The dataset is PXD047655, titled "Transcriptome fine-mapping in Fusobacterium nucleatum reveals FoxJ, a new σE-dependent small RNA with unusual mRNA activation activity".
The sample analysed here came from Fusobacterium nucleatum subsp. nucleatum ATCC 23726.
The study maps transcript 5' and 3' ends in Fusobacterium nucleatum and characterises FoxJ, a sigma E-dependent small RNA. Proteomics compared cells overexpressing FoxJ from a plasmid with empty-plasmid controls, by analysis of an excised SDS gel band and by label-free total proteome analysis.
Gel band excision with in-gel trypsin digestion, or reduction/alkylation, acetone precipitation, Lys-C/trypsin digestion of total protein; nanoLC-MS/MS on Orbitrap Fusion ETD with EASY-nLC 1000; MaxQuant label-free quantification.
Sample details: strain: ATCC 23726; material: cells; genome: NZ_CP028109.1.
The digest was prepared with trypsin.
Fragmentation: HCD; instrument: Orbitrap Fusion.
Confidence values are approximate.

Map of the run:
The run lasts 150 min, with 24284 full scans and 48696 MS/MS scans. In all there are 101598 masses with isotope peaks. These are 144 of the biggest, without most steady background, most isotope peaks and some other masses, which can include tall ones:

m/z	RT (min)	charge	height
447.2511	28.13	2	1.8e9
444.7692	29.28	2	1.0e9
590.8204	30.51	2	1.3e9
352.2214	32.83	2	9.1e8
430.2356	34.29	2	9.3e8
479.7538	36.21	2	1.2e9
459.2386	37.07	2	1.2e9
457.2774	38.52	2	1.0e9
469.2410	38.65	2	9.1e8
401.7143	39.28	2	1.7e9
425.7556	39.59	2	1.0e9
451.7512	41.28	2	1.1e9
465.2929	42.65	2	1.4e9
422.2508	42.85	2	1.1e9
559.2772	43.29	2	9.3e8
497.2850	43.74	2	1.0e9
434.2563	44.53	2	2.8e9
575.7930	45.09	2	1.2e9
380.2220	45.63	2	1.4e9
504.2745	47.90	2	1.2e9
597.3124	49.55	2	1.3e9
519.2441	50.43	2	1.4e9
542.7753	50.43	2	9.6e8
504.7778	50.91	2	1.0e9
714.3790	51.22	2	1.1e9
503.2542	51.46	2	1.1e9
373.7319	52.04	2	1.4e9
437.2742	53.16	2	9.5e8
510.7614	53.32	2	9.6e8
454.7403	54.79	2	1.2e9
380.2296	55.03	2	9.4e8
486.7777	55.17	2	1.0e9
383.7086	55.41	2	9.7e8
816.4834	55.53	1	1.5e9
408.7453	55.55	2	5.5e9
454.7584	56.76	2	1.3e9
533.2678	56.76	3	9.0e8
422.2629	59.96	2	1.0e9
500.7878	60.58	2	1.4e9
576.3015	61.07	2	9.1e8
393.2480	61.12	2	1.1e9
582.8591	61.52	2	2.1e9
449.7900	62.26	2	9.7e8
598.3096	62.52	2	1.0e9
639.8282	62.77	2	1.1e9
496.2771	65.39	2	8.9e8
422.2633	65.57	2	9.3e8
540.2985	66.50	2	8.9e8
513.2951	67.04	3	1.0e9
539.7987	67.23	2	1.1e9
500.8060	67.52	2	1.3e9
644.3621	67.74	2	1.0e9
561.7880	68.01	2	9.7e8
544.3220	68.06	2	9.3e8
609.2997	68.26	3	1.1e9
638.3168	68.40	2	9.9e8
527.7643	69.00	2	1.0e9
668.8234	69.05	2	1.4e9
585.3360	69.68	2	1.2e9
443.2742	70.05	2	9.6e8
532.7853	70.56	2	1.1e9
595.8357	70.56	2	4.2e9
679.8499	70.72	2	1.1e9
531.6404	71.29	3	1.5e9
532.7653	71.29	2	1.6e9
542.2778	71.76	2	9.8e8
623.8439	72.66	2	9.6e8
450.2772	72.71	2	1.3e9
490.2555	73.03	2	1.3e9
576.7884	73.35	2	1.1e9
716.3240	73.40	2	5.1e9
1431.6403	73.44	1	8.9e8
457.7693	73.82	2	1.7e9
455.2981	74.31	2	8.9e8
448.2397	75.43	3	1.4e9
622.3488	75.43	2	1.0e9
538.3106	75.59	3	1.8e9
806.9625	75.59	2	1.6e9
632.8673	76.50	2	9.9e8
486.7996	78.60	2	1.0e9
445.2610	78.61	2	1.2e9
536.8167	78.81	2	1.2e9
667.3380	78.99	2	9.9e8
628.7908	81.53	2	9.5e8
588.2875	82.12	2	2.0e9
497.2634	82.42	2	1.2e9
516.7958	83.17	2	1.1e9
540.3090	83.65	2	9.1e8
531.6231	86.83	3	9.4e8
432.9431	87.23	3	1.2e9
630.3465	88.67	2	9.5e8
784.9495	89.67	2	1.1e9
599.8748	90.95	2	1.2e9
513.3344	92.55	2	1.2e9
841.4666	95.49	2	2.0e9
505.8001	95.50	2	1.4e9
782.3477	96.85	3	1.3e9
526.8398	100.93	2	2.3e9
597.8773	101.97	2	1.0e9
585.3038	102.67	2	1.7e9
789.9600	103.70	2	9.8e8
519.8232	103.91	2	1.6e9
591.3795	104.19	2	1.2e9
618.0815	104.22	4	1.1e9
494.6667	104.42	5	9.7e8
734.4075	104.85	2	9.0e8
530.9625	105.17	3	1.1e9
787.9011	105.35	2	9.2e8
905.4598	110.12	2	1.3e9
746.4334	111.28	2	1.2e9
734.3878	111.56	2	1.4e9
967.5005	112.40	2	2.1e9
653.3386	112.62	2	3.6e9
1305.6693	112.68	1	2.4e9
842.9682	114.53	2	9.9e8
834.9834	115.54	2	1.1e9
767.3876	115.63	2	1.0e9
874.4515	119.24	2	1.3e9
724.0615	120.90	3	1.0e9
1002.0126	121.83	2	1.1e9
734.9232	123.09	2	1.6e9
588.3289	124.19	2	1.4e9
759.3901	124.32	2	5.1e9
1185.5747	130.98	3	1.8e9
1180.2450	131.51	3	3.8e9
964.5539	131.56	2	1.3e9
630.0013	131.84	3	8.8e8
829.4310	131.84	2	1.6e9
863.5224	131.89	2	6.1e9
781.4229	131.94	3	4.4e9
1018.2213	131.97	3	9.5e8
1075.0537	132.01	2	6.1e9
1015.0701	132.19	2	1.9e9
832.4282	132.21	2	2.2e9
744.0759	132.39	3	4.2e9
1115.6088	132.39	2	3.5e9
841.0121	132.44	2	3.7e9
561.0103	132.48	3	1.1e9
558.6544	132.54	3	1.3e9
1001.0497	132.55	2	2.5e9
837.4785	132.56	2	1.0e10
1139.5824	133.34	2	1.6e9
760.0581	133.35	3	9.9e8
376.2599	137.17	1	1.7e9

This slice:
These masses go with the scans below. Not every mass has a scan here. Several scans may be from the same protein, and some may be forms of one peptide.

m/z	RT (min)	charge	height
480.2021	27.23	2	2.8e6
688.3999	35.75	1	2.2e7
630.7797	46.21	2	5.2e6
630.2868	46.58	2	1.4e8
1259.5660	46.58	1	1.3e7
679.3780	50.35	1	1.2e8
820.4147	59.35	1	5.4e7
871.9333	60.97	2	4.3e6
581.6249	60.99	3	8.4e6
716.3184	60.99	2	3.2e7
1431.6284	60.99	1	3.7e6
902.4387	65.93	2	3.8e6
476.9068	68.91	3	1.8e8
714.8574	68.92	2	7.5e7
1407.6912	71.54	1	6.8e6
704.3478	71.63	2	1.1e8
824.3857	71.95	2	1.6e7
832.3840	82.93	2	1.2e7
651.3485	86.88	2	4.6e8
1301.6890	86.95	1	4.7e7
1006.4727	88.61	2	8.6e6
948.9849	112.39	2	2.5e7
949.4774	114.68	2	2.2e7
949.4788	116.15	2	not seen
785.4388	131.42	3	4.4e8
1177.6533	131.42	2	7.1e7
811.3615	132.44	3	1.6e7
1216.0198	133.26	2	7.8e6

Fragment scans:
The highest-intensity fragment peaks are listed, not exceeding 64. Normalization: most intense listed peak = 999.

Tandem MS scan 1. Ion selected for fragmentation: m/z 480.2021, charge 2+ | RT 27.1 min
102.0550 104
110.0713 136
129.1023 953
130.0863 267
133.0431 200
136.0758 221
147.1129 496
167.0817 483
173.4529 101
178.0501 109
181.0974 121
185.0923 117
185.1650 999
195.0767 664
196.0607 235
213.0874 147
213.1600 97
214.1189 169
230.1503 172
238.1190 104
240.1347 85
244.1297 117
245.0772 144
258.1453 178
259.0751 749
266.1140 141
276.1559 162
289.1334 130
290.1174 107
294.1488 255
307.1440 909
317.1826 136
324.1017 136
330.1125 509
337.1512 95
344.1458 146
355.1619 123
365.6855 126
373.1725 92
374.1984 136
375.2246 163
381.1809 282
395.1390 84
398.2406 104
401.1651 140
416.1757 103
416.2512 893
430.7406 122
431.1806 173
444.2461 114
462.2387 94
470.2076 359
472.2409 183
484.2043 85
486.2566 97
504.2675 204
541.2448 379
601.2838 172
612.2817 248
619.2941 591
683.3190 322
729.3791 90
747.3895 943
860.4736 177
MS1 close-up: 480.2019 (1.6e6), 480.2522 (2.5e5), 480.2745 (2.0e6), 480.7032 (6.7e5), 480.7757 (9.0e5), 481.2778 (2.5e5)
Ions assigned:
y1 +K: 147.1129
y2 +C(+57.02): 307.1440
y3 +Y: 470.2076
y4 +A: 541.2448
y5 +A: 612.2817
y6 +A: 683.3190
y1-H2O: 129.1023
y1-NH3: 130.0863
y2-H2O: 289.1334
y2-NH3: 290.1174
b2-CH4SO: 213.0874
b2-H2O: 259.0751
b3-H2O: 330.1125
b4-CH4SO: 355.1619
a1: 102.0550
internal AAA: 214.1189
internal AYC(+57.02): 395.1390
imm C(cam): 133.0431
imm Y: 136.0758
Suggested sequence: EM(+15.99)AAAYC(+57.02)K
P(correct): 0.99
Source protein: R-phenyllactate dehydratase, medium subunit (fldB, D5RC20)
Further peaks fit a co-eluting peptide: VIKDEVEK, charge 2, m/z 480.28; its peaks: b2 213.1600, y2 276.1559, y3 375.2246, y4 504.2675, y5 619.2941, y6 747.3895, y7 860.4736

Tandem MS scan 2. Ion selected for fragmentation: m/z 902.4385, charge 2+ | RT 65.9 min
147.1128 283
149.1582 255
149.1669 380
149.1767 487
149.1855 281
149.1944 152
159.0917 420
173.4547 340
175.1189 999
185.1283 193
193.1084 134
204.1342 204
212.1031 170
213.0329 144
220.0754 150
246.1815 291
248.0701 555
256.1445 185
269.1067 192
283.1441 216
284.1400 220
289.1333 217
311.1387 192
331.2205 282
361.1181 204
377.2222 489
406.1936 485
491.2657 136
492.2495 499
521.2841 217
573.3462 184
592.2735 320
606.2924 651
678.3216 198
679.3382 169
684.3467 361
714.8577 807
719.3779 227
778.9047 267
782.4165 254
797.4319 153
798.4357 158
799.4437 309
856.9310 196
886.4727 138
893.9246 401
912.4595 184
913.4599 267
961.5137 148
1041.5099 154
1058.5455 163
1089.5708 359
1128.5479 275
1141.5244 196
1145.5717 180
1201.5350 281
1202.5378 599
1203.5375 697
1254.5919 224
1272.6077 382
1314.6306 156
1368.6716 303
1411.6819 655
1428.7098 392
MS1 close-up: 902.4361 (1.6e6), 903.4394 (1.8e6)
Ions assigned:
y1 +R: 175.1189
y2 +R: 331.2205
y4 +IE: 573.3462
y6 +PE: 799.4437
y9 +GAM: 1058.5455
y10 +S: 1145.5717
y12 +PW: 1428.7098
y12^2: 714.8577
y13^2 +K: 778.9047
b2 +SC(+57.02): 248.0701
y6-NH3: 782.4165
y7-NH3: 913.4599
y9-NH3: 1041.5099
y10-NH3: 1128.5479
y11-NH3: 1314.6306
y12-NH3: 1411.6819
a2: 220.0754
prec-NH3^2: 893.9246
imm W: 159.0917
Suggested sequence: SC(+57.02)KPWSGAMPEIERR
P(correct): 0.99
Source protein: R-phenyllactate dehydratase, medium subunit (fldB, D5RC20)

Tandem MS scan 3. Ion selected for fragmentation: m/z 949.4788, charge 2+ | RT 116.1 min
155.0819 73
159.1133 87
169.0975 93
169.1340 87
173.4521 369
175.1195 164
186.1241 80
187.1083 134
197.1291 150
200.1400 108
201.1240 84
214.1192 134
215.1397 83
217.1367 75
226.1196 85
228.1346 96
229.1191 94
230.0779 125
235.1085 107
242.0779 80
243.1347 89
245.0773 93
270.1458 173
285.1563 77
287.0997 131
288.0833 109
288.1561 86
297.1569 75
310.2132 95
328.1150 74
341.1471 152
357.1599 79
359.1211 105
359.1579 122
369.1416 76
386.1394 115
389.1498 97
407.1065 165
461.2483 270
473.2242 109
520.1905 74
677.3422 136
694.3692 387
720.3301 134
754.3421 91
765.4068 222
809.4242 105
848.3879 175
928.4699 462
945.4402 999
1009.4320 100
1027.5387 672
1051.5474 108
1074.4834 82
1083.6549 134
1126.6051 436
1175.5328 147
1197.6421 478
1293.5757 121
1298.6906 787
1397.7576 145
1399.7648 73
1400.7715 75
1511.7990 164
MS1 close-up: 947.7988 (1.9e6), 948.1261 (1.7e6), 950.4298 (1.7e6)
Ions assigned:
y1 +R: 175.1195
y6: 694.3692
y7 +A: 765.4068
y8 +Y: 928.4699
y9 +V: 1027.5387
y10 +V: 1126.6051
y11 +A: 1197.6421
y12 +T: 1298.6906
y13 +V: 1397.7576
y14 +N: 1511.7990
b3 +DN(+0.98)G: 288.0833
y6-NH3: 677.3422
b4-H2O: 369.1416
b8-H2O: 754.3421
Suggested sequence: DN(+0.98)GVNVTAVVYAPAFGFR
P(correct): 0.40
Other possibilities: DNGVN(+0.98)VTAVVYAPAFGFR 0.05; DNGVNVTAVVYAPAFGFR selected as M+1 0.05; something else 0.50
Source protein: R-phenyllactate dehydratase, medium subunit (fldB, D5RC20), if the peptide is right

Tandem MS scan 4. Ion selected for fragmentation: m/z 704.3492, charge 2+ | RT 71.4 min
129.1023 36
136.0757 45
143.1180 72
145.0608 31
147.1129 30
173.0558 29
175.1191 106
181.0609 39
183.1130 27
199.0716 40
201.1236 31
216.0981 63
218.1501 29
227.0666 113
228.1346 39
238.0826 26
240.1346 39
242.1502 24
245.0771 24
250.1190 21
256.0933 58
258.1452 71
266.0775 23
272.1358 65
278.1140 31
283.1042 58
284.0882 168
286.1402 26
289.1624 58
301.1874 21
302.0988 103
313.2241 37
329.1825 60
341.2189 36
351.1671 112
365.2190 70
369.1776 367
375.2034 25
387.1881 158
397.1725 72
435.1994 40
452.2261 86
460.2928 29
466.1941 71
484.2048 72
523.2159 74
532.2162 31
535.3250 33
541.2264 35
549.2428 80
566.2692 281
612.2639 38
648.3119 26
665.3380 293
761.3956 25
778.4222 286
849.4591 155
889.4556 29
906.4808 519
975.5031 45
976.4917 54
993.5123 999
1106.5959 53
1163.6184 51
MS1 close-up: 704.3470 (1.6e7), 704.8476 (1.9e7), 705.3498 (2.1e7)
Ions assigned:
y1 +R: 175.1191
y2 +N: 289.1624
y3 +Y: 452.2261
y4 +N: 566.2692
y5 +V: 665.3380
y6 +L: 778.4222
y7 +A: 849.4591
y8 +G: 906.4808
y9 +S: 993.5123
y10 +I: 1106.5959
y11 +G: 1163.6184
b2 +EN(+0.98): 245.0771
b3 +G: 302.0988
y2-NH3: 272.1358
y3-NH3: 435.1994
y4-NH3: 549.2428
y5-NH3: 648.3119
y6-NH3: 761.3956
y8-NH3: 889.4556
y9-H2O: 975.5031
y9-NH3: 976.4917
b2-H2O: 227.0666
b3-H2O: 284.0882
b4-H2O: 397.1725
b5-H2O: 484.2048
b6-H2O: 541.2264
b7-H2O: 612.2639
internal SG: 145.0608
internal N(+0.98)G: 173.0558
internal IS-H2O: 183.1130
internal IS: 201.1236
internal SGA: 216.0981
internal GIS-H2O: 240.1346
internal GAL: 242.1502
internal NY-CO: 250.1190
internal GIS: 258.1452
internal NY: 278.1140
internal N(+0.98)GI: 286.1402
internal ISGA: 329.1825
internal GALV: 341.2189
imm Y: 136.0757
Suggested sequence: EN(+0.98)GISGALVNYNR
P(correct): 0.98
Source protein: R-phenyllactate dehydratase, medium subunit (fldB, D5RC20)

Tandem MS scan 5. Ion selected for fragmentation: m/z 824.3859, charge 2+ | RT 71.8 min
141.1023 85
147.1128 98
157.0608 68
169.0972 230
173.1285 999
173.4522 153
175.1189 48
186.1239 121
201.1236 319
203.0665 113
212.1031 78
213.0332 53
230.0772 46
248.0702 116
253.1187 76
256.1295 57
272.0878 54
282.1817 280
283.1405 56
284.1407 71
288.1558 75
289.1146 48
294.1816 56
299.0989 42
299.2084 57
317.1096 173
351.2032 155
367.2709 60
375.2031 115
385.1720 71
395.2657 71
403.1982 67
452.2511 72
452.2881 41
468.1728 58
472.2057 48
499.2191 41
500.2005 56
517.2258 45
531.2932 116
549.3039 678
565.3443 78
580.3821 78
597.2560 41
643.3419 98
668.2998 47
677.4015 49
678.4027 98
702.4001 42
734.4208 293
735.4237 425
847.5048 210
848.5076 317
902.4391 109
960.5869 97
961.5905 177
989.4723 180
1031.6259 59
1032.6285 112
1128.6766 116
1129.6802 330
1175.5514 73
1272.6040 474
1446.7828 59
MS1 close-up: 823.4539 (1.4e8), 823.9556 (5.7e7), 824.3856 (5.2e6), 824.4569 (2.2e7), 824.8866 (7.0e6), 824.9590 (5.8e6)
Relative to scan 2, this peptide measures about 156.11 Da lighter. The peaks in common include that scan's b2 and y1. Moved by the same mass: that scan's y6 to 643.3419 (y5 here), y9 to 902.4391 (y8 here), y10 to 989.4723 (y9 here), y12 to 1272.6040 (y11 here).
Ions assigned:
y1 +R: 175.1189
y5: 643.3419
y8 +GAM: 902.4391
y9 +S: 989.4723
y10 +W: 1175.5514
y11 +P: 1272.6040
b2 +SC(+57.02): 248.0702
Suggested sequence: SC(+57.02)KPWSGAMPEIER
P(correct): 0.90
Source protein: R-phenyllactate dehydratase, medium subunit (fldB, D5RC20)
Further peaks fit a co-eluting peptide: SISDNPALLGKPTGFK, charge 2, m/z 822.95; its peaks: y1 147.1128, b2 201.1236, b3 288.1558, y2 294.1816, y3 351.2032, y4 452.2511, b5 517.2258, y5 549.3039, y6 677.4015, y7 734.4208, y8 847.5048, y9 960.5869, y10 1031.6259, y11 1128.6766

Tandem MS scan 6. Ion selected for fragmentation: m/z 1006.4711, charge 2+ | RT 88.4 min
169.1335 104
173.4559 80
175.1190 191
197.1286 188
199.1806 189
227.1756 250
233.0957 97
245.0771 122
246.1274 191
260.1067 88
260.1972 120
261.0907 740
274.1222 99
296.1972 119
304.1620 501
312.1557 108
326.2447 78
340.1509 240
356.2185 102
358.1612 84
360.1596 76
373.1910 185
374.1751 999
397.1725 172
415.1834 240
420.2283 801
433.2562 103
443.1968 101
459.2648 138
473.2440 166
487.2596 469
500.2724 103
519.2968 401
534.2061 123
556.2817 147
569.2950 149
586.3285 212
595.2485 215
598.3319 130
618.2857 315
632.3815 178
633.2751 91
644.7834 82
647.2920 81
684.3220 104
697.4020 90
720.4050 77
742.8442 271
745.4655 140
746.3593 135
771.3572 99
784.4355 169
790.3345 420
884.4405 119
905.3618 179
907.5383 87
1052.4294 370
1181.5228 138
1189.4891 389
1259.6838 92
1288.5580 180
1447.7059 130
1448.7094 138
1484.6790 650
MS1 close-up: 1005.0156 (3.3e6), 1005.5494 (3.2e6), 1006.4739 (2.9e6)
Ions assigned:
y1 +R: 175.1190
y2 +E: 304.1620
y5 +QAD: 618.2857
y7 +GD: 790.3345
y8 +D: 905.3618
y9 +F: 1052.4294
y10 +H: 1189.4891
y10^2: 595.2485
y11 +V: 1288.5580
y11^2: 644.7834
y13 +PV: 1484.6790
y13^2: 742.8442
y16^2 +LGI: 884.4405
b2 +ED: 245.0771
b3 +L: 358.1612
b4 +G: 415.1834
b3-H2O: 340.1509
b4-H2O: 397.1725
internal PVV: 296.1972
internal PVVH: 433.2562
Suggested sequence: EDLGIPVVHFDGDQADER
P(correct): 0.99
Source protein: R-phenyllactate dehydratase, medium subunit (fldB, D5RC20)

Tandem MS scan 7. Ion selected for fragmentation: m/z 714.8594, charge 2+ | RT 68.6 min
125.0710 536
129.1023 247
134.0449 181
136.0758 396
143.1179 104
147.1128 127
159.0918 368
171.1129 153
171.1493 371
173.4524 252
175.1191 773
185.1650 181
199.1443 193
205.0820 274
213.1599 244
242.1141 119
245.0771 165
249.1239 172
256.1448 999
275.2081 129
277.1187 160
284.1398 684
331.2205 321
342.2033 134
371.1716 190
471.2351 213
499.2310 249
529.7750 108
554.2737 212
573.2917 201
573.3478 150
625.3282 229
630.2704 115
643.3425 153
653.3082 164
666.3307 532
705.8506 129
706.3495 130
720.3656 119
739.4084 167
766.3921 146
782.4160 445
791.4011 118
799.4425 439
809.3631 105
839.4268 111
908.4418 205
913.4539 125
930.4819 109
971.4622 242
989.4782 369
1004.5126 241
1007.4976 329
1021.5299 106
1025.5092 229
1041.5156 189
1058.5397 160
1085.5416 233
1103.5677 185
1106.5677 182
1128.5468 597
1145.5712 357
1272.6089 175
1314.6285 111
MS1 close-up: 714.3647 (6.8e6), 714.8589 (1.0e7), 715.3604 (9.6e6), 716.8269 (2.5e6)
Relative to scan 2, the neutral mass is about 375.16 Da lighter. Recurring here: scan 2's y1, y2, y4, y6, y9 and y10.
Ions assigned:
y1 +R: 175.1191
y2 +R: 331.2205
y4 +IE: 573.3478
y6 +PE: 799.4425
y7 +M: 930.4819
y9 +GA: 1058.5397
y9^2: 529.7750
y10 +S: 1145.5712
y10^2: 573.2917
y11^2 +W: 666.3307
b2 +PW: 284.1398
b3 +S: 371.1716
b5 +GA: 499.2310
b6 +M: 630.2704
y6-NH3: 782.4160
y7-NH3: 913.4539
y9-NH3: 1041.5156
y10-NH3: 1128.5468
y11-NH3: 1314.6285
a2: 256.1448
a5: 471.2351
prec-H2O^2: 705.8506
prec-NH3^2: 706.3495
internal PEIER: 625.3282
imm W: 159.0918
Suggested sequence: PWSGAMPEIERR
P(correct): 0.99
Source protein: R-phenyllactate dehydratase, medium subunit (fldB, D5RC20)

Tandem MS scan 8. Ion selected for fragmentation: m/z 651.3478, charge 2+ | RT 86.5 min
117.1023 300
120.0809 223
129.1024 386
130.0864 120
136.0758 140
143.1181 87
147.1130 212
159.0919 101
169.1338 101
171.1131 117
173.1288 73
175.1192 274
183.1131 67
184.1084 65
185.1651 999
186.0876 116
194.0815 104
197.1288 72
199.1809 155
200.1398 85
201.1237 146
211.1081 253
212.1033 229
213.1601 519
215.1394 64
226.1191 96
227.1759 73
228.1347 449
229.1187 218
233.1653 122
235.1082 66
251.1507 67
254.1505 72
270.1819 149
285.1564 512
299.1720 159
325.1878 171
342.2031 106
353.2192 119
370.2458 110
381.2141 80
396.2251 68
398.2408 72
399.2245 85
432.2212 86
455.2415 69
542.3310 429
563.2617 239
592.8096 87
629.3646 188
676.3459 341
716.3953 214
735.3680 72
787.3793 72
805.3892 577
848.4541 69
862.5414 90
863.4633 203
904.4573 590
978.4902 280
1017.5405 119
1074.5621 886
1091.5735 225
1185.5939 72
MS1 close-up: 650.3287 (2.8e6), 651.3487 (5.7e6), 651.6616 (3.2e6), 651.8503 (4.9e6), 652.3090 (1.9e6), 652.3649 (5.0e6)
Ions assigned:
y1 +R: 175.1192
y3 +QE: 432.2212
y4 +M: 563.2617
y5 +I: 676.3459
y6 +E: 805.3892
y7 +V: 904.4573
y8 +L: 1017.5405
y9 +G: 1074.5621
b2 +VQ: 228.1347
b3 +G: 285.1564
b4 +L: 398.2408
y6-H2O: 787.3793
y10-NH3: 1185.5939
y10-H2O^2: 592.8096
b2-NH3: 211.1081
b4-NH3: 381.2141
a2: 200.1398
a4: 370.2458
internal GLV: 270.1819
internal QGL: 299.1720
internal LVE: 342.2031
internal GLVE: 399.2245
Suggested sequence: VQGLVEIMQER
P(correct): 0.99
Source protein: R-phenyllactate dehydratase, medium subunit (fldB, D5RC20)

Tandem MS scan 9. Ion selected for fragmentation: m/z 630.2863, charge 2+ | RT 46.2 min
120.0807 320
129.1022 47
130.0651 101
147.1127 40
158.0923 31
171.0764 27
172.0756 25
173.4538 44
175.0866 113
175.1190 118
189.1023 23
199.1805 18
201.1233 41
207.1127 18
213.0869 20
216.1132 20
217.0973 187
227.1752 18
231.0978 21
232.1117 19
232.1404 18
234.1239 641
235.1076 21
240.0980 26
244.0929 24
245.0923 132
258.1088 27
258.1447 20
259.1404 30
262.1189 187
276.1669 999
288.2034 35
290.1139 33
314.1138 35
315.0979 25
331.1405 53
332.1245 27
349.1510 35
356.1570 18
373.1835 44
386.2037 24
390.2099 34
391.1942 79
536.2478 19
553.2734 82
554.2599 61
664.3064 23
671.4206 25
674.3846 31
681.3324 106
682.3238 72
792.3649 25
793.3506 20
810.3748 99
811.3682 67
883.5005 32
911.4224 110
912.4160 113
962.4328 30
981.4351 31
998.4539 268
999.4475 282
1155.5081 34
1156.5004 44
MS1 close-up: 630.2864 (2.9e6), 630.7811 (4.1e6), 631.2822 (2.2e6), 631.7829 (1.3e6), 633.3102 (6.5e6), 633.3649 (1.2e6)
Ions assigned:
y1 +R: 175.1190
y2 +T: 276.1669
y3 +N: 390.2099
y4 +Y: 553.2734
y5 +Q: 681.3324
y6 +E: 810.3748
y7 +T: 911.4224
y8 +S: 998.4539
b2 +NF: 262.1189
b3 +S: 349.1510
y1-NH3: 158.0923
y2-NH3: 259.1404
y3-NH3: 373.1835
y4-NH3: 536.2478
y5-NH3: 664.3064
y6-H2O: 792.3649
y6-NH3: 793.3506
y8-NH3: 981.4351
b2-NH3: 245.0923
b3-H2O: 331.1405
b3-NH3: 332.1245
a2: 234.1239
internal FS-CO: 207.1127
internal TE-H2O: 213.0869
internal FS-H2O: 217.0973
internal TE: 231.0978
internal FS: 235.1076
internal EQ-H2O: 240.0980
internal EQ: 258.1088
imm F: 120.0807
Suggested sequence: NFSTEQYNTR
P(correct): 0.99
Source protein: R-phenyllactate dehydratase, medium subunit (fldB, D5RC20)

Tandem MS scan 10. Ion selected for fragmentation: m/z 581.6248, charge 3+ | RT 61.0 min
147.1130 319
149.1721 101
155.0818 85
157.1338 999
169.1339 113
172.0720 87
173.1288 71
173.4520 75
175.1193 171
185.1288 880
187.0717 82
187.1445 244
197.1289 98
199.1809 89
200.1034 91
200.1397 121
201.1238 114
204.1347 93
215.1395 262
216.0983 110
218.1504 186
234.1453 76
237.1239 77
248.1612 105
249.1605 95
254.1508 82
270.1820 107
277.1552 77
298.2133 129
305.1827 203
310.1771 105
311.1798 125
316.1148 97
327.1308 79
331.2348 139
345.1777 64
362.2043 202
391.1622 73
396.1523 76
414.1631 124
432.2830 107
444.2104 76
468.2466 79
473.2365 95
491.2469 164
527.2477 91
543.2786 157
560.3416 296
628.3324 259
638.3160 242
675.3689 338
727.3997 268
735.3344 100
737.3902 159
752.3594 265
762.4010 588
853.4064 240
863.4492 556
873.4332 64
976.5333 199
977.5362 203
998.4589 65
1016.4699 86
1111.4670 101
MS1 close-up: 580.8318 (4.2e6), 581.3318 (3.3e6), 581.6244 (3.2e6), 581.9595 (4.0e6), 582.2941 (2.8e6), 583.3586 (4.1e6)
Ions assigned:
y1 +K: 147.1130
y2 +T: 248.1612
y3 +N: 362.2043
y4 +E: 491.2469
y5 +F: 638.3160
y6 +N: 752.3594
y7 +T: 853.4064
y8 +Y: 1016.4699
b2 +LA: 185.1288
b6: 628.3324
b7 +V: 727.3997
y3-NH3: 345.1777
y4-H2O: 473.2365
y4-H2O^2: 237.1239
y6-NH3: 735.3344
y8-H2O: 998.4589
b8-NH3: 873.4332
a2: 157.1338
internal GE: 187.0717
internal AK: 200.1397
internal TN: 216.0983
internal GEE: 316.1148
internal NFE: 391.1622
internal KGEE: 444.2104
Suggested sequence: LAKGEEVYTNFENTK
P(correct): 0.99
Source protein: R-phenyllactate dehydratase, medium subunit (fldB, D5RC20)

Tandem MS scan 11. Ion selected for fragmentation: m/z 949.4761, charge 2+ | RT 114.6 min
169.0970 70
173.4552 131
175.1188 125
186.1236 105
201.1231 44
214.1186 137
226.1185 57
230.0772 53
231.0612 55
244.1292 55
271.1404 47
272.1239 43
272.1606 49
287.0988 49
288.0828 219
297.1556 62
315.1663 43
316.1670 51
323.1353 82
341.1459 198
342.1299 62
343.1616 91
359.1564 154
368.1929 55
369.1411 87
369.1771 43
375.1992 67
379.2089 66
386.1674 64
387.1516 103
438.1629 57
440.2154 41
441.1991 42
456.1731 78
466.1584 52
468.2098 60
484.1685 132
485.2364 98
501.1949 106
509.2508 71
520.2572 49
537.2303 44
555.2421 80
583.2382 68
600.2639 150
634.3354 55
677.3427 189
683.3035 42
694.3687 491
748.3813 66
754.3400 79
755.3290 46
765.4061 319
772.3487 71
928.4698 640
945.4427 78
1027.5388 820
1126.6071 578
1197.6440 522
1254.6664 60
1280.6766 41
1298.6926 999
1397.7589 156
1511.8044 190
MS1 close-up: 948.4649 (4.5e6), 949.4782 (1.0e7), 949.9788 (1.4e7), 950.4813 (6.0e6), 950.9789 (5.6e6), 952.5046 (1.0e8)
Ions assigned:
y1 +R: 175.1188
y3 +GF: 379.2089
y6 +PAF: 694.3687
y7 +A: 765.4061
y8 +Y: 928.4698
y9 +V: 1027.5388
y10 +V: 1126.6071
y11 +A: 1197.6440
y12 +T: 1298.6926
y13 +V: 1397.7589
y14 +N: 1511.8044
b2 +DN(+0.98): 231.0612
b3 +G: 288.0828
b4 +V: 387.1516
b5 +N: 501.1949
b6 +V: 600.2639
b8 +TA: 772.3487
y4-NH3: 509.2508
y6-NH3: 677.3427
y7-NH3: 748.3813
y12-H2O: 1280.6766
b4-H2O: 369.1411
b5-NH3: 484.1685
b6-NH3: 583.2382
b7-H2O: 683.3035
b8-H2O: 754.3400
b8-NH3: 755.3290
a4: 359.1564
internal AP: 169.0970
internal VN-CO: 186.1236
internal VT: 201.1231
internal VN: 214.1186
internal GVN: 271.1404
internal N(+0.98)GV: 272.1239
internal VTA: 272.1606
internal NVT-H2O: 297.1556
internal NVT: 315.1663
internal PAF: 316.1670
internal N(+0.98)GVN: 386.1674
internal PAFGF: 520.2572
Suggested sequence: DN(+0.98)GVNVTAVVYAPAFGFR
P(correct): 0.95
Source protein: R-phenyllactate dehydratase, medium subunit (fldB, D5RC20)

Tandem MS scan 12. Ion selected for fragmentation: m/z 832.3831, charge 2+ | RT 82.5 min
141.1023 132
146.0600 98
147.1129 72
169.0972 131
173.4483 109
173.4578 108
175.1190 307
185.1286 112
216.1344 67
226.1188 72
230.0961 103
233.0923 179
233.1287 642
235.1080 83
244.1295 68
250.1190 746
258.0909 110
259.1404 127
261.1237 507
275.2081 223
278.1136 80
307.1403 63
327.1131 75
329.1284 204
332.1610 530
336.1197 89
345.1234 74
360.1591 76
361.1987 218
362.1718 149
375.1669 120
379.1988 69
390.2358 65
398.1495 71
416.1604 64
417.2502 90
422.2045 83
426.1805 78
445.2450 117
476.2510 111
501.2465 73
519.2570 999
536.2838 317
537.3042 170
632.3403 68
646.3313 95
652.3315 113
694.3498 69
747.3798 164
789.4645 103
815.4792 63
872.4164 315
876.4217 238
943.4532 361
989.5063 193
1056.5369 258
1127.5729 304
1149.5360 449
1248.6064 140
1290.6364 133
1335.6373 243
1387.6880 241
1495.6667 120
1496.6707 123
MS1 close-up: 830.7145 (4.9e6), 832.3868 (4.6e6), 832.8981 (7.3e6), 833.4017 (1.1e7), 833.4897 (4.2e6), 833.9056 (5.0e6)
Ions assigned:
y1 +R: 175.1190
y2 +W: 361.1987
y5 +GVE: 646.3313
y6 +T: 747.3798
y7 +E: 876.4217
y8 +I: 989.5063
y9 +C(+57.02): 1149.5360
y10 +V: 1248.6064
y11 +S: 1335.6373
y12 +C(+57.02): 1495.6667
b2 +AP: 169.0972
b3 +C(+57.02): 329.1284
b4 +S: 416.1604
b4-H2O: 398.1495
a2: 141.1023
internal PC(+57.02)S-H2O: 327.1131
internal PC(+57.02)S: 345.1234
y12 M+1: 1496.6707
Suggested sequence: APC(+57.02)SVC(+57.02)IETGVEWR
P(correct): 0.99
Source protein: R-phenyllactate dehydratase, medium subunit (fldB, D5RC20)
Further peaks fit a co-eluting peptide: NYPYALAGYDFDKK, charge 2, m/z 832.90; its peaks: y1 147.1129, y2 275.2081, b2 278.1136, b3 375.1669, y3 390.2358, y4 537.3042, y5 652.3315, y7 872.4164, y8 943.4532, y9 1056.5369, y10 1127.5729, y11 1290.6364, y12 1387.6880

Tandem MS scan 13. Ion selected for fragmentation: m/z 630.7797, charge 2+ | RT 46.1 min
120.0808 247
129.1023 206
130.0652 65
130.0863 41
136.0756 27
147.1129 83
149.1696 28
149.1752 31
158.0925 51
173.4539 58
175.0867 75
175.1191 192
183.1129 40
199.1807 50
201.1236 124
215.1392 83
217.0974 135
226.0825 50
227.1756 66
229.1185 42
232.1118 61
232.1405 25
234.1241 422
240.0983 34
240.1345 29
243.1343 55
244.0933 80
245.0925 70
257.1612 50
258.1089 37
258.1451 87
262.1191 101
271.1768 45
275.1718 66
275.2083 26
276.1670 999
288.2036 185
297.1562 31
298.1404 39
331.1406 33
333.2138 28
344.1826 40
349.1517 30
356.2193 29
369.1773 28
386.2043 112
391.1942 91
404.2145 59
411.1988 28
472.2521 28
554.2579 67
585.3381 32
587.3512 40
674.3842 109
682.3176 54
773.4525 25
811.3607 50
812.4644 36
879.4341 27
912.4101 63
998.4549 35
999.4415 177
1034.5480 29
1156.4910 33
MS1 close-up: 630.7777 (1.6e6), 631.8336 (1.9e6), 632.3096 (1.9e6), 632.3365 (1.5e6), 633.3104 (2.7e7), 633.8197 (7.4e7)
Relative to scan 9, this peptide measures about 0.99 Da heavier. Recurring here: that scan's b2, b3, y1 and y2. Moved by the same mass: that scan's y3 to 391.1942, y4 to 554.2579, y5 to 682.3176, y6 to 811.3607, y7 to 912.4101.
Ions assigned:
y1 +R: 175.1191
y2 +T: 276.1670
y3 +N(+0.98): 391.1942
y4 +Y: 554.2579
y5 +Q: 682.3176
y6 +E: 811.3607
y7 +T: 912.4101
y8 +S: 999.4415
b2 +NF: 262.1191
b3 +S: 349.1517
y1-NH3: 158.0925
b2-NH3: 245.0925
b3-H2O: 331.1406
a2: 234.1241
internal EQ-H2O: 240.0983
internal EQ: 258.1089
imm F: 120.0808
imm Y: 136.0756
Suggested sequence: NFSTEQYN(+0.98)TR
P(correct): 0.99
Source protein: R-phenyllactate dehydratase, medium subunit (fldB, D5RC20)

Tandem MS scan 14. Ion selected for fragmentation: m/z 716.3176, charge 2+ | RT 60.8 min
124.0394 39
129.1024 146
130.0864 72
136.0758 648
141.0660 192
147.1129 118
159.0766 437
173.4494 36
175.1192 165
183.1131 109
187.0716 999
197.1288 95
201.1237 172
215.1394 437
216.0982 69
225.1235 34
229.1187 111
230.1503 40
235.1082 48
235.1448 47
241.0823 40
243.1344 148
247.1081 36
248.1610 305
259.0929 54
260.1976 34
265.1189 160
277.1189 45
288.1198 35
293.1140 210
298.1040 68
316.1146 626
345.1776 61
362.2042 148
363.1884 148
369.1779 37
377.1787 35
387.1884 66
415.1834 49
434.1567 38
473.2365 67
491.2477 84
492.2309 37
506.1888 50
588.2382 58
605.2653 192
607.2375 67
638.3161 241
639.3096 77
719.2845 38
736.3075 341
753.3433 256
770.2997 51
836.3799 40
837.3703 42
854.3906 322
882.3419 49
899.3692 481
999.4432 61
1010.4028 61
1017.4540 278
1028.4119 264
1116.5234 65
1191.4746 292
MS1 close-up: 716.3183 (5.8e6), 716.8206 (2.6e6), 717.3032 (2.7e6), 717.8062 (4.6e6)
Relative to scan 10, the neutral mass is about 311.23 Da lighter. Recurring here: that scan's y1, y2, y3, y4 and y5.
Ions assigned:
y1 +K: 147.1129
y2 +T: 248.1610
y3 +N: 362.2042
y4 +E: 491.2477
y5 +F: 638.3161
y6 +N(+0.98): 753.3433
y6^2: 377.1787
y7 +T: 854.3906
y8 +Y: 1017.4540
y9 +V: 1116.5234
b2 +GE: 187.0716
b3 +E: 316.1146
b4 +V: 415.1834
y1-H2O: 129.1024
y1-NH3: 130.0864
y2-H2O: 230.1503
y3-NH3: 345.1776
y4-H2O: 473.2365
y7-H2O: 836.3799
y7-NH3: 837.3703
y8-H2O: 999.4432
b3-H2O: 298.1040
a2: 159.0766
a3: 288.1198
a4: 387.1884
internal EV-CO: 201.1237
internal NT: 216.0982
internal EV: 229.1187
internal EE-H2O: 241.0823
internal YT-H2O: 247.1081
internal EE: 259.0929
internal YT: 265.1189
internal FE: 277.1189
internal N(+0.98)FEN: 506.1888
imm Y: 136.0758
Suggested sequence: GEEVYTN(+0.98)FENTK
P(correct): 0.95
Source protein: R-phenyllactate dehydratase, medium subunit (fldB, D5RC20)

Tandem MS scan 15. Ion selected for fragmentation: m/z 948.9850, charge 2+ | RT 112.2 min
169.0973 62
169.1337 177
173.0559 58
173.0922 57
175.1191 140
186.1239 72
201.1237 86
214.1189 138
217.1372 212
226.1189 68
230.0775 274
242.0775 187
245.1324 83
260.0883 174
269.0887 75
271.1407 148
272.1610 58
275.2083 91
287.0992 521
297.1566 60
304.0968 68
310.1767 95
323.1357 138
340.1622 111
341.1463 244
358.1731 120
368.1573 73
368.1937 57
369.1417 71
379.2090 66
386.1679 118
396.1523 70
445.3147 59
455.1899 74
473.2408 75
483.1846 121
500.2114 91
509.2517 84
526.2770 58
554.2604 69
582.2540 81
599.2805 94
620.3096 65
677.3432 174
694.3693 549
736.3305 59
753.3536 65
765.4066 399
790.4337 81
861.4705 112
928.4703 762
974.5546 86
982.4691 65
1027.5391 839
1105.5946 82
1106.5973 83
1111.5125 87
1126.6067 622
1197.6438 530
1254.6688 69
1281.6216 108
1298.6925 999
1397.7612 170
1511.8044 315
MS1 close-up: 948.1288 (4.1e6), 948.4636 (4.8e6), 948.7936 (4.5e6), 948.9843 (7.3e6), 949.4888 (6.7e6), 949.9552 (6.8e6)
Compared with scan 11, the neutral mass is about 0.98 Da lighter. The peaks in common include that scan's y7, y8, y9, y10, y11, y12, y13 and y14. Moved by the same mass: that scan's b2 to 230.0775, b3 to 287.0992, b4 to 386.1679, b5 to 500.2114, b6 to 599.2805.
Ions assigned:
y1 +R: 175.1191
y3 +GF: 379.2090
y4 +F: 526.2770
y6 +PA: 694.3693
y7 +A: 765.4066
y8 +Y: 928.4703
y9 +V: 1027.5391
y10 +V: 1126.6067
y11 +A: 1197.6438
y12 +T: 1298.6925
y13 +V: 1397.7612
y14 +N: 1511.8044
b2 +DN: 230.0775
b3 +G: 287.0992
b4 +V: 386.1679
b5 +N: 500.2114
b6 +V: 599.2805
y4-NH3: 509.2517
y6-NH3: 677.3432
b3-H2O: 269.0887
b4-H2O: 368.1573
b4-NH3: 369.1417
b5-NH3: 483.1846
b6-NH3: 582.2540
b8-H2O: 753.3536
a4: 358.1731
internal AP: 169.0973
internal TA: 173.0922
internal VN-CO: 186.1239
internal VT: 201.1237
internal VN: 214.1189
internal NGV: 271.1407
internal VTA: 272.1610
Suggested sequence: DNGVNVTAVVYAPAFGFR
P(correct): 0.99
Source protein: R-phenyllactate dehydratase, medium subunit (fldB, D5RC20)
Further peaks fit a co-eluting peptide: IMGDSLGIETNFFYYK, charge 2, m/z 949.46; its peaks: b2 245.1324, y2 310.1767, y3 473.2408, y4 620.3096, y7 982.4691, y8 1111.5125, y10 1281.6216

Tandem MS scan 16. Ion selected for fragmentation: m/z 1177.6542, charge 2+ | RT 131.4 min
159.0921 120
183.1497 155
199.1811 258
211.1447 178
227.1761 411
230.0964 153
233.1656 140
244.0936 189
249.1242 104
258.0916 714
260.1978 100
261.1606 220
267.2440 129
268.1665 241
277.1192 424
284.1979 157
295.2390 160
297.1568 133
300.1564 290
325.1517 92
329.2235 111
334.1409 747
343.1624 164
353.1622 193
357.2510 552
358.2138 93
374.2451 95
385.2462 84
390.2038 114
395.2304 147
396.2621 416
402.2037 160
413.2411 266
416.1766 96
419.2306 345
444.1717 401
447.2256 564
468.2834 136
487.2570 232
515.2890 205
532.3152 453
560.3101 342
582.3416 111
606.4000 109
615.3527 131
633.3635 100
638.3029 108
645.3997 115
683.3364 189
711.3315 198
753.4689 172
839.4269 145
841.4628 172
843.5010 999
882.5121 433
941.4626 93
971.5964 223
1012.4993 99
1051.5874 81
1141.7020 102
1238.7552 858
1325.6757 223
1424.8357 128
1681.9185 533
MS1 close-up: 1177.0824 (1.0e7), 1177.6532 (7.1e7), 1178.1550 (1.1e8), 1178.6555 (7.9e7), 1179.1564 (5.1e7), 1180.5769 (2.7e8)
Ions assigned:
y2 +LK: 260.1978
y3 +P: 357.2510
y5 +FE: 633.3635
y7 +PL: 843.5010
y8 +K: 971.5964
y10 +GL: 1141.7020
y11 +P: 1238.7552
y12 +W: 1424.8357
y14 +PC(+57.02): 1681.9185
y14^2: 841.4628
b2 +IL: 227.1761
b3 +F: 374.2451
b5 +EG: 560.3101
y4-H2O: 468.2834
y5-H2O: 615.3527
a2: 199.1811
a5: 532.3152
internal GIP: 268.1665
internal EGI: 300.1564
internal FEG: 334.1409
internal PLF: 358.2138
internal LFE: 390.2038
internal PGLK: 396.2621
internal PC(+57.02)W: 444.1717
internal LFEG: 447.2256
internal PLFE: 487.2570
internal PGLKPL: 606.4000
internal PC(+57.02)WPGL: 711.3315
imm W: 159.0921
Suggested sequence: ILFEGIPC(+57.02)WPGLKPLFEPLK
P(correct): 0.99
Source protein: R-phenyllactate dehydratase, medium subunit (fldB, D5RC20)
Further peaks fit a co-eluting peptide: ENVVNTVGAGDSVVAGFVSC(+57.02)MLK, charge 2, m/z 1177.09; its peaks: b2 244.0936, b3 343.1624, y5 638.3029, y8 941.4626, y9 1012.4993

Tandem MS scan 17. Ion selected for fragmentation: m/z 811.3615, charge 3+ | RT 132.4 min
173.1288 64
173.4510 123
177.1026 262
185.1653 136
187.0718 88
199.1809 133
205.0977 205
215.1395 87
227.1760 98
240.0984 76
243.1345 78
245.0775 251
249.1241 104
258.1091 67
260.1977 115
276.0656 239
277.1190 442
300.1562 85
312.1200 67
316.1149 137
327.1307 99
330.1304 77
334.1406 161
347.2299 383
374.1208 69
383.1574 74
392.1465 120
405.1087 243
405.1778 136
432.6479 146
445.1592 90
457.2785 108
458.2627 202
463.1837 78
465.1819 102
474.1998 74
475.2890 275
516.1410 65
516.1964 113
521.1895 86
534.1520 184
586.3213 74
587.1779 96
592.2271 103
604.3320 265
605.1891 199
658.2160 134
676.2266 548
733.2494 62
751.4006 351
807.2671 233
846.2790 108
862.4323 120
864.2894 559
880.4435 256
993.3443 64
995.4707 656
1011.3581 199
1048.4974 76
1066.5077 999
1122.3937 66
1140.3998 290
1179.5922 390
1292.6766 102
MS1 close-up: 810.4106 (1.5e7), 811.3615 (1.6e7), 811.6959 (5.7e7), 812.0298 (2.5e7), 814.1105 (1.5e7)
Ions assigned:
y2 +IK: 260.1977
y3 +S: 347.2299
y4 +Q: 475.2890
y5 +E: 604.3320
y6 +F: 751.4006
y7 +E: 880.4435
y8 +D: 995.4707
y9 +A: 1066.5077
y10 +L: 1179.5922
y11 +L: 1292.6766
b2 +C(+57.02)D: 276.0656
b3 +E: 405.1087
b4 +E: 534.1520
b5 +A: 605.1891
b6 +A: 676.2266
b7 +M: 807.2671
b8 +G: 864.2894
b9 +F: 1011.3581
b10 +E: 1140.3998
y4-H2O: 457.2785
y4-NH3: 458.2627
y5-H2O: 586.3213
y7-H2O: 862.4323
y9-H2O: 1048.4974
b4-H2O: 516.1410
b5-H2O: 587.1779
b6-H2O: 658.2160
b8-H2O: 846.2790
b9-H2O: 993.3443
b10-H2O: 1122.3937
internal GF-CO: 177.1026
internal AD: 187.0718
internal LL-CO: 199.1809
internal GF: 205.0977
internal EL-CO: 215.1395
internal LL: 227.1760
internal EQ-H2O: 240.0984
internal EL: 243.1345
internal DE: 245.0775
internal FE-CO: 249.1241
internal EQ: 258.1091
internal FE: 277.1190
internal LAD: 300.1562
internal EEA-H2O: 312.1200
internal ADE: 316.1149
internal EEA: 330.1304
internal GFE: 334.1406
internal DEE: 374.1208
internal DEF: 392.1465
internal FEQ: 405.1778
internal DEEA: 445.1592
internal ADEF: 463.1837
internal MGFE: 465.1819
internal DEFE: 521.1895
Suggested sequence: C(+57.02)DEEAAMGFELLADEFEQSIK
P(correct): 0.99
Source protein: R-phenyllactate dehydratase, medium subunit (fldB, D5RC20)

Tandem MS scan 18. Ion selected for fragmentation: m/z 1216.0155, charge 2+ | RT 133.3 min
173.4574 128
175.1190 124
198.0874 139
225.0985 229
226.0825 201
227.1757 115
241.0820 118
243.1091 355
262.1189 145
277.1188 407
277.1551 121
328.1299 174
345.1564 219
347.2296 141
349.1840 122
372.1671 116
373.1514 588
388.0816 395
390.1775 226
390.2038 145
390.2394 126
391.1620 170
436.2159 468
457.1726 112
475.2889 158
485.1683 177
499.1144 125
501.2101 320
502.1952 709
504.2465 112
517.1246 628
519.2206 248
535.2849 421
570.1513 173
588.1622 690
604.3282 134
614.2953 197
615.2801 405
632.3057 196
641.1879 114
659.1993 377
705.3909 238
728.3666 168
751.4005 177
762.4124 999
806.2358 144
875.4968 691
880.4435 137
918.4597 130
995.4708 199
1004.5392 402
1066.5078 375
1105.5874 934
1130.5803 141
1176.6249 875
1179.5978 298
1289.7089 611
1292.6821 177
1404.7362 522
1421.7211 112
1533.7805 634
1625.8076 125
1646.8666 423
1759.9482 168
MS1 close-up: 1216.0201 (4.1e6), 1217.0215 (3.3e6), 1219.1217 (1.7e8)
Against scan 17, this peptide measures about 1.05 Da lighter. Recurring here: that scan's y4, y5, y6, y7, y8, y9, y10 and y11. Shifted by that mass: that scan's b7 to 806.2358.
Ions assigned:
y3 +SIK: 347.2296
y4 +Q: 475.2889
y5 +E: 604.3282
y6 +F: 751.4005
y7 +E: 880.4435
y8 +D: 995.4708
y9 +A: 1066.5078
y10 +L: 1179.5978
y11 +L: 1292.6821
y12 +E: 1421.7211
y14 +GF: 1625.8076
b3 +C(+39.99)DE: 388.0816
b4 +E: 517.1246
b5 +A: 588.1622
b6 +A: 659.1993
b7 +M(+15.99): 806.2358
b4-H2O: 499.1144
b5-H2O: 570.1513
b6-H2O: 641.1879
internal FEL: 390.2038
Suggested sequence: C(+39.99)DEEAAM(+15.99)GFELLADEFEQSIK
P(correct): 0.70
Other possibilities: something else 0.30
Source protein: R-phenyllactate dehydratase, medium subunit (fldB, D5RC20), if the peptide is right

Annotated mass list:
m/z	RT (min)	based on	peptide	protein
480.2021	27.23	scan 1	EM(+15.99)AAAYC(+57.02)K	fldB
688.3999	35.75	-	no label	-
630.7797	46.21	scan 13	NFSTEQYN(+0.98)TR	fldB
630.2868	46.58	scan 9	NFSTEQYNTR	fldB
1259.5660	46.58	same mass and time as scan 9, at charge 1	NFSTEQYNTR	fldB
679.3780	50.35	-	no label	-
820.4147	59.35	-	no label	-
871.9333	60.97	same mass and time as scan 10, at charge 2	LAKGEEVYTNFENTK	fldB
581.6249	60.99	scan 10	LAKGEEVYTNFENTK	fldB
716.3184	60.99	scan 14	GEEVYTN(+0.98)FENTK	fldB
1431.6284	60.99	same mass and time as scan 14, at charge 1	GEEVYTN(+0.98)FENTK	fldB
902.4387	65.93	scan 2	SC(+57.02)KPWSGAMPEIERR	fldB
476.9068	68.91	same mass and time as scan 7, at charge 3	PWSGAMPEIERR	fldB
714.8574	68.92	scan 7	PWSGAMPEIERR	fldB
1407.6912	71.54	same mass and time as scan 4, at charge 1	EN(+0.98)GISGALVNYNR	fldB
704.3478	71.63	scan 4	EN(+0.98)GISGALVNYNR	fldB
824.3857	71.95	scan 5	SC(+57.02)KPWSGAMPEIER	fldB
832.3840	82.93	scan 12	APC(+57.02)SVC(+57.02)IETGVEWR	fldB
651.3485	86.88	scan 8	VQGLVEIMQER	fldB
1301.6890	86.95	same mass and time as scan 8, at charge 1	VQGLVEIMQER	fldB
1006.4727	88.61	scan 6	EDLGIPVVHFDGDQADER	fldB
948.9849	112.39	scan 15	DNGVNVTAVVYAPAFGFR	fldB
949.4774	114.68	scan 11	DN(+0.98)GVNVTAVVYAPAFGFR	fldB
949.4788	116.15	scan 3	DN(+0.98)GVNVTAVVYAPAFGFR (only a guess)	fldB, if the peptide is right
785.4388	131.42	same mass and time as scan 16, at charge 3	ILFEGIPC(+57.02)WPGLKPLFEPLK	fldB
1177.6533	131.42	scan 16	ILFEGIPC(+57.02)WPGLKPLFEPLK	fldB
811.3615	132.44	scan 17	C(+57.02)DEEAAMGFELLADEFEQSIK	fldB
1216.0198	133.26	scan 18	C(+39.99)DEEAAM(+15.99)GFELLADEFEQSIK (uncertain)	fldB, if the peptide is right

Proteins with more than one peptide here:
- Scans 1, 2, 4, 5, 6, 7, 8, 9, 10, 11, 12, 13, 14, 15, 16 and 17: 14 peptides of R-phenyllactate dehydratase, medium subunit (fldB, D5RC20). These scans cover residues 240-260, 274-311, 317-338, 344-371, 374-412 and 417-431 of its 442 residues. Scans 3 and 18 may belong here too.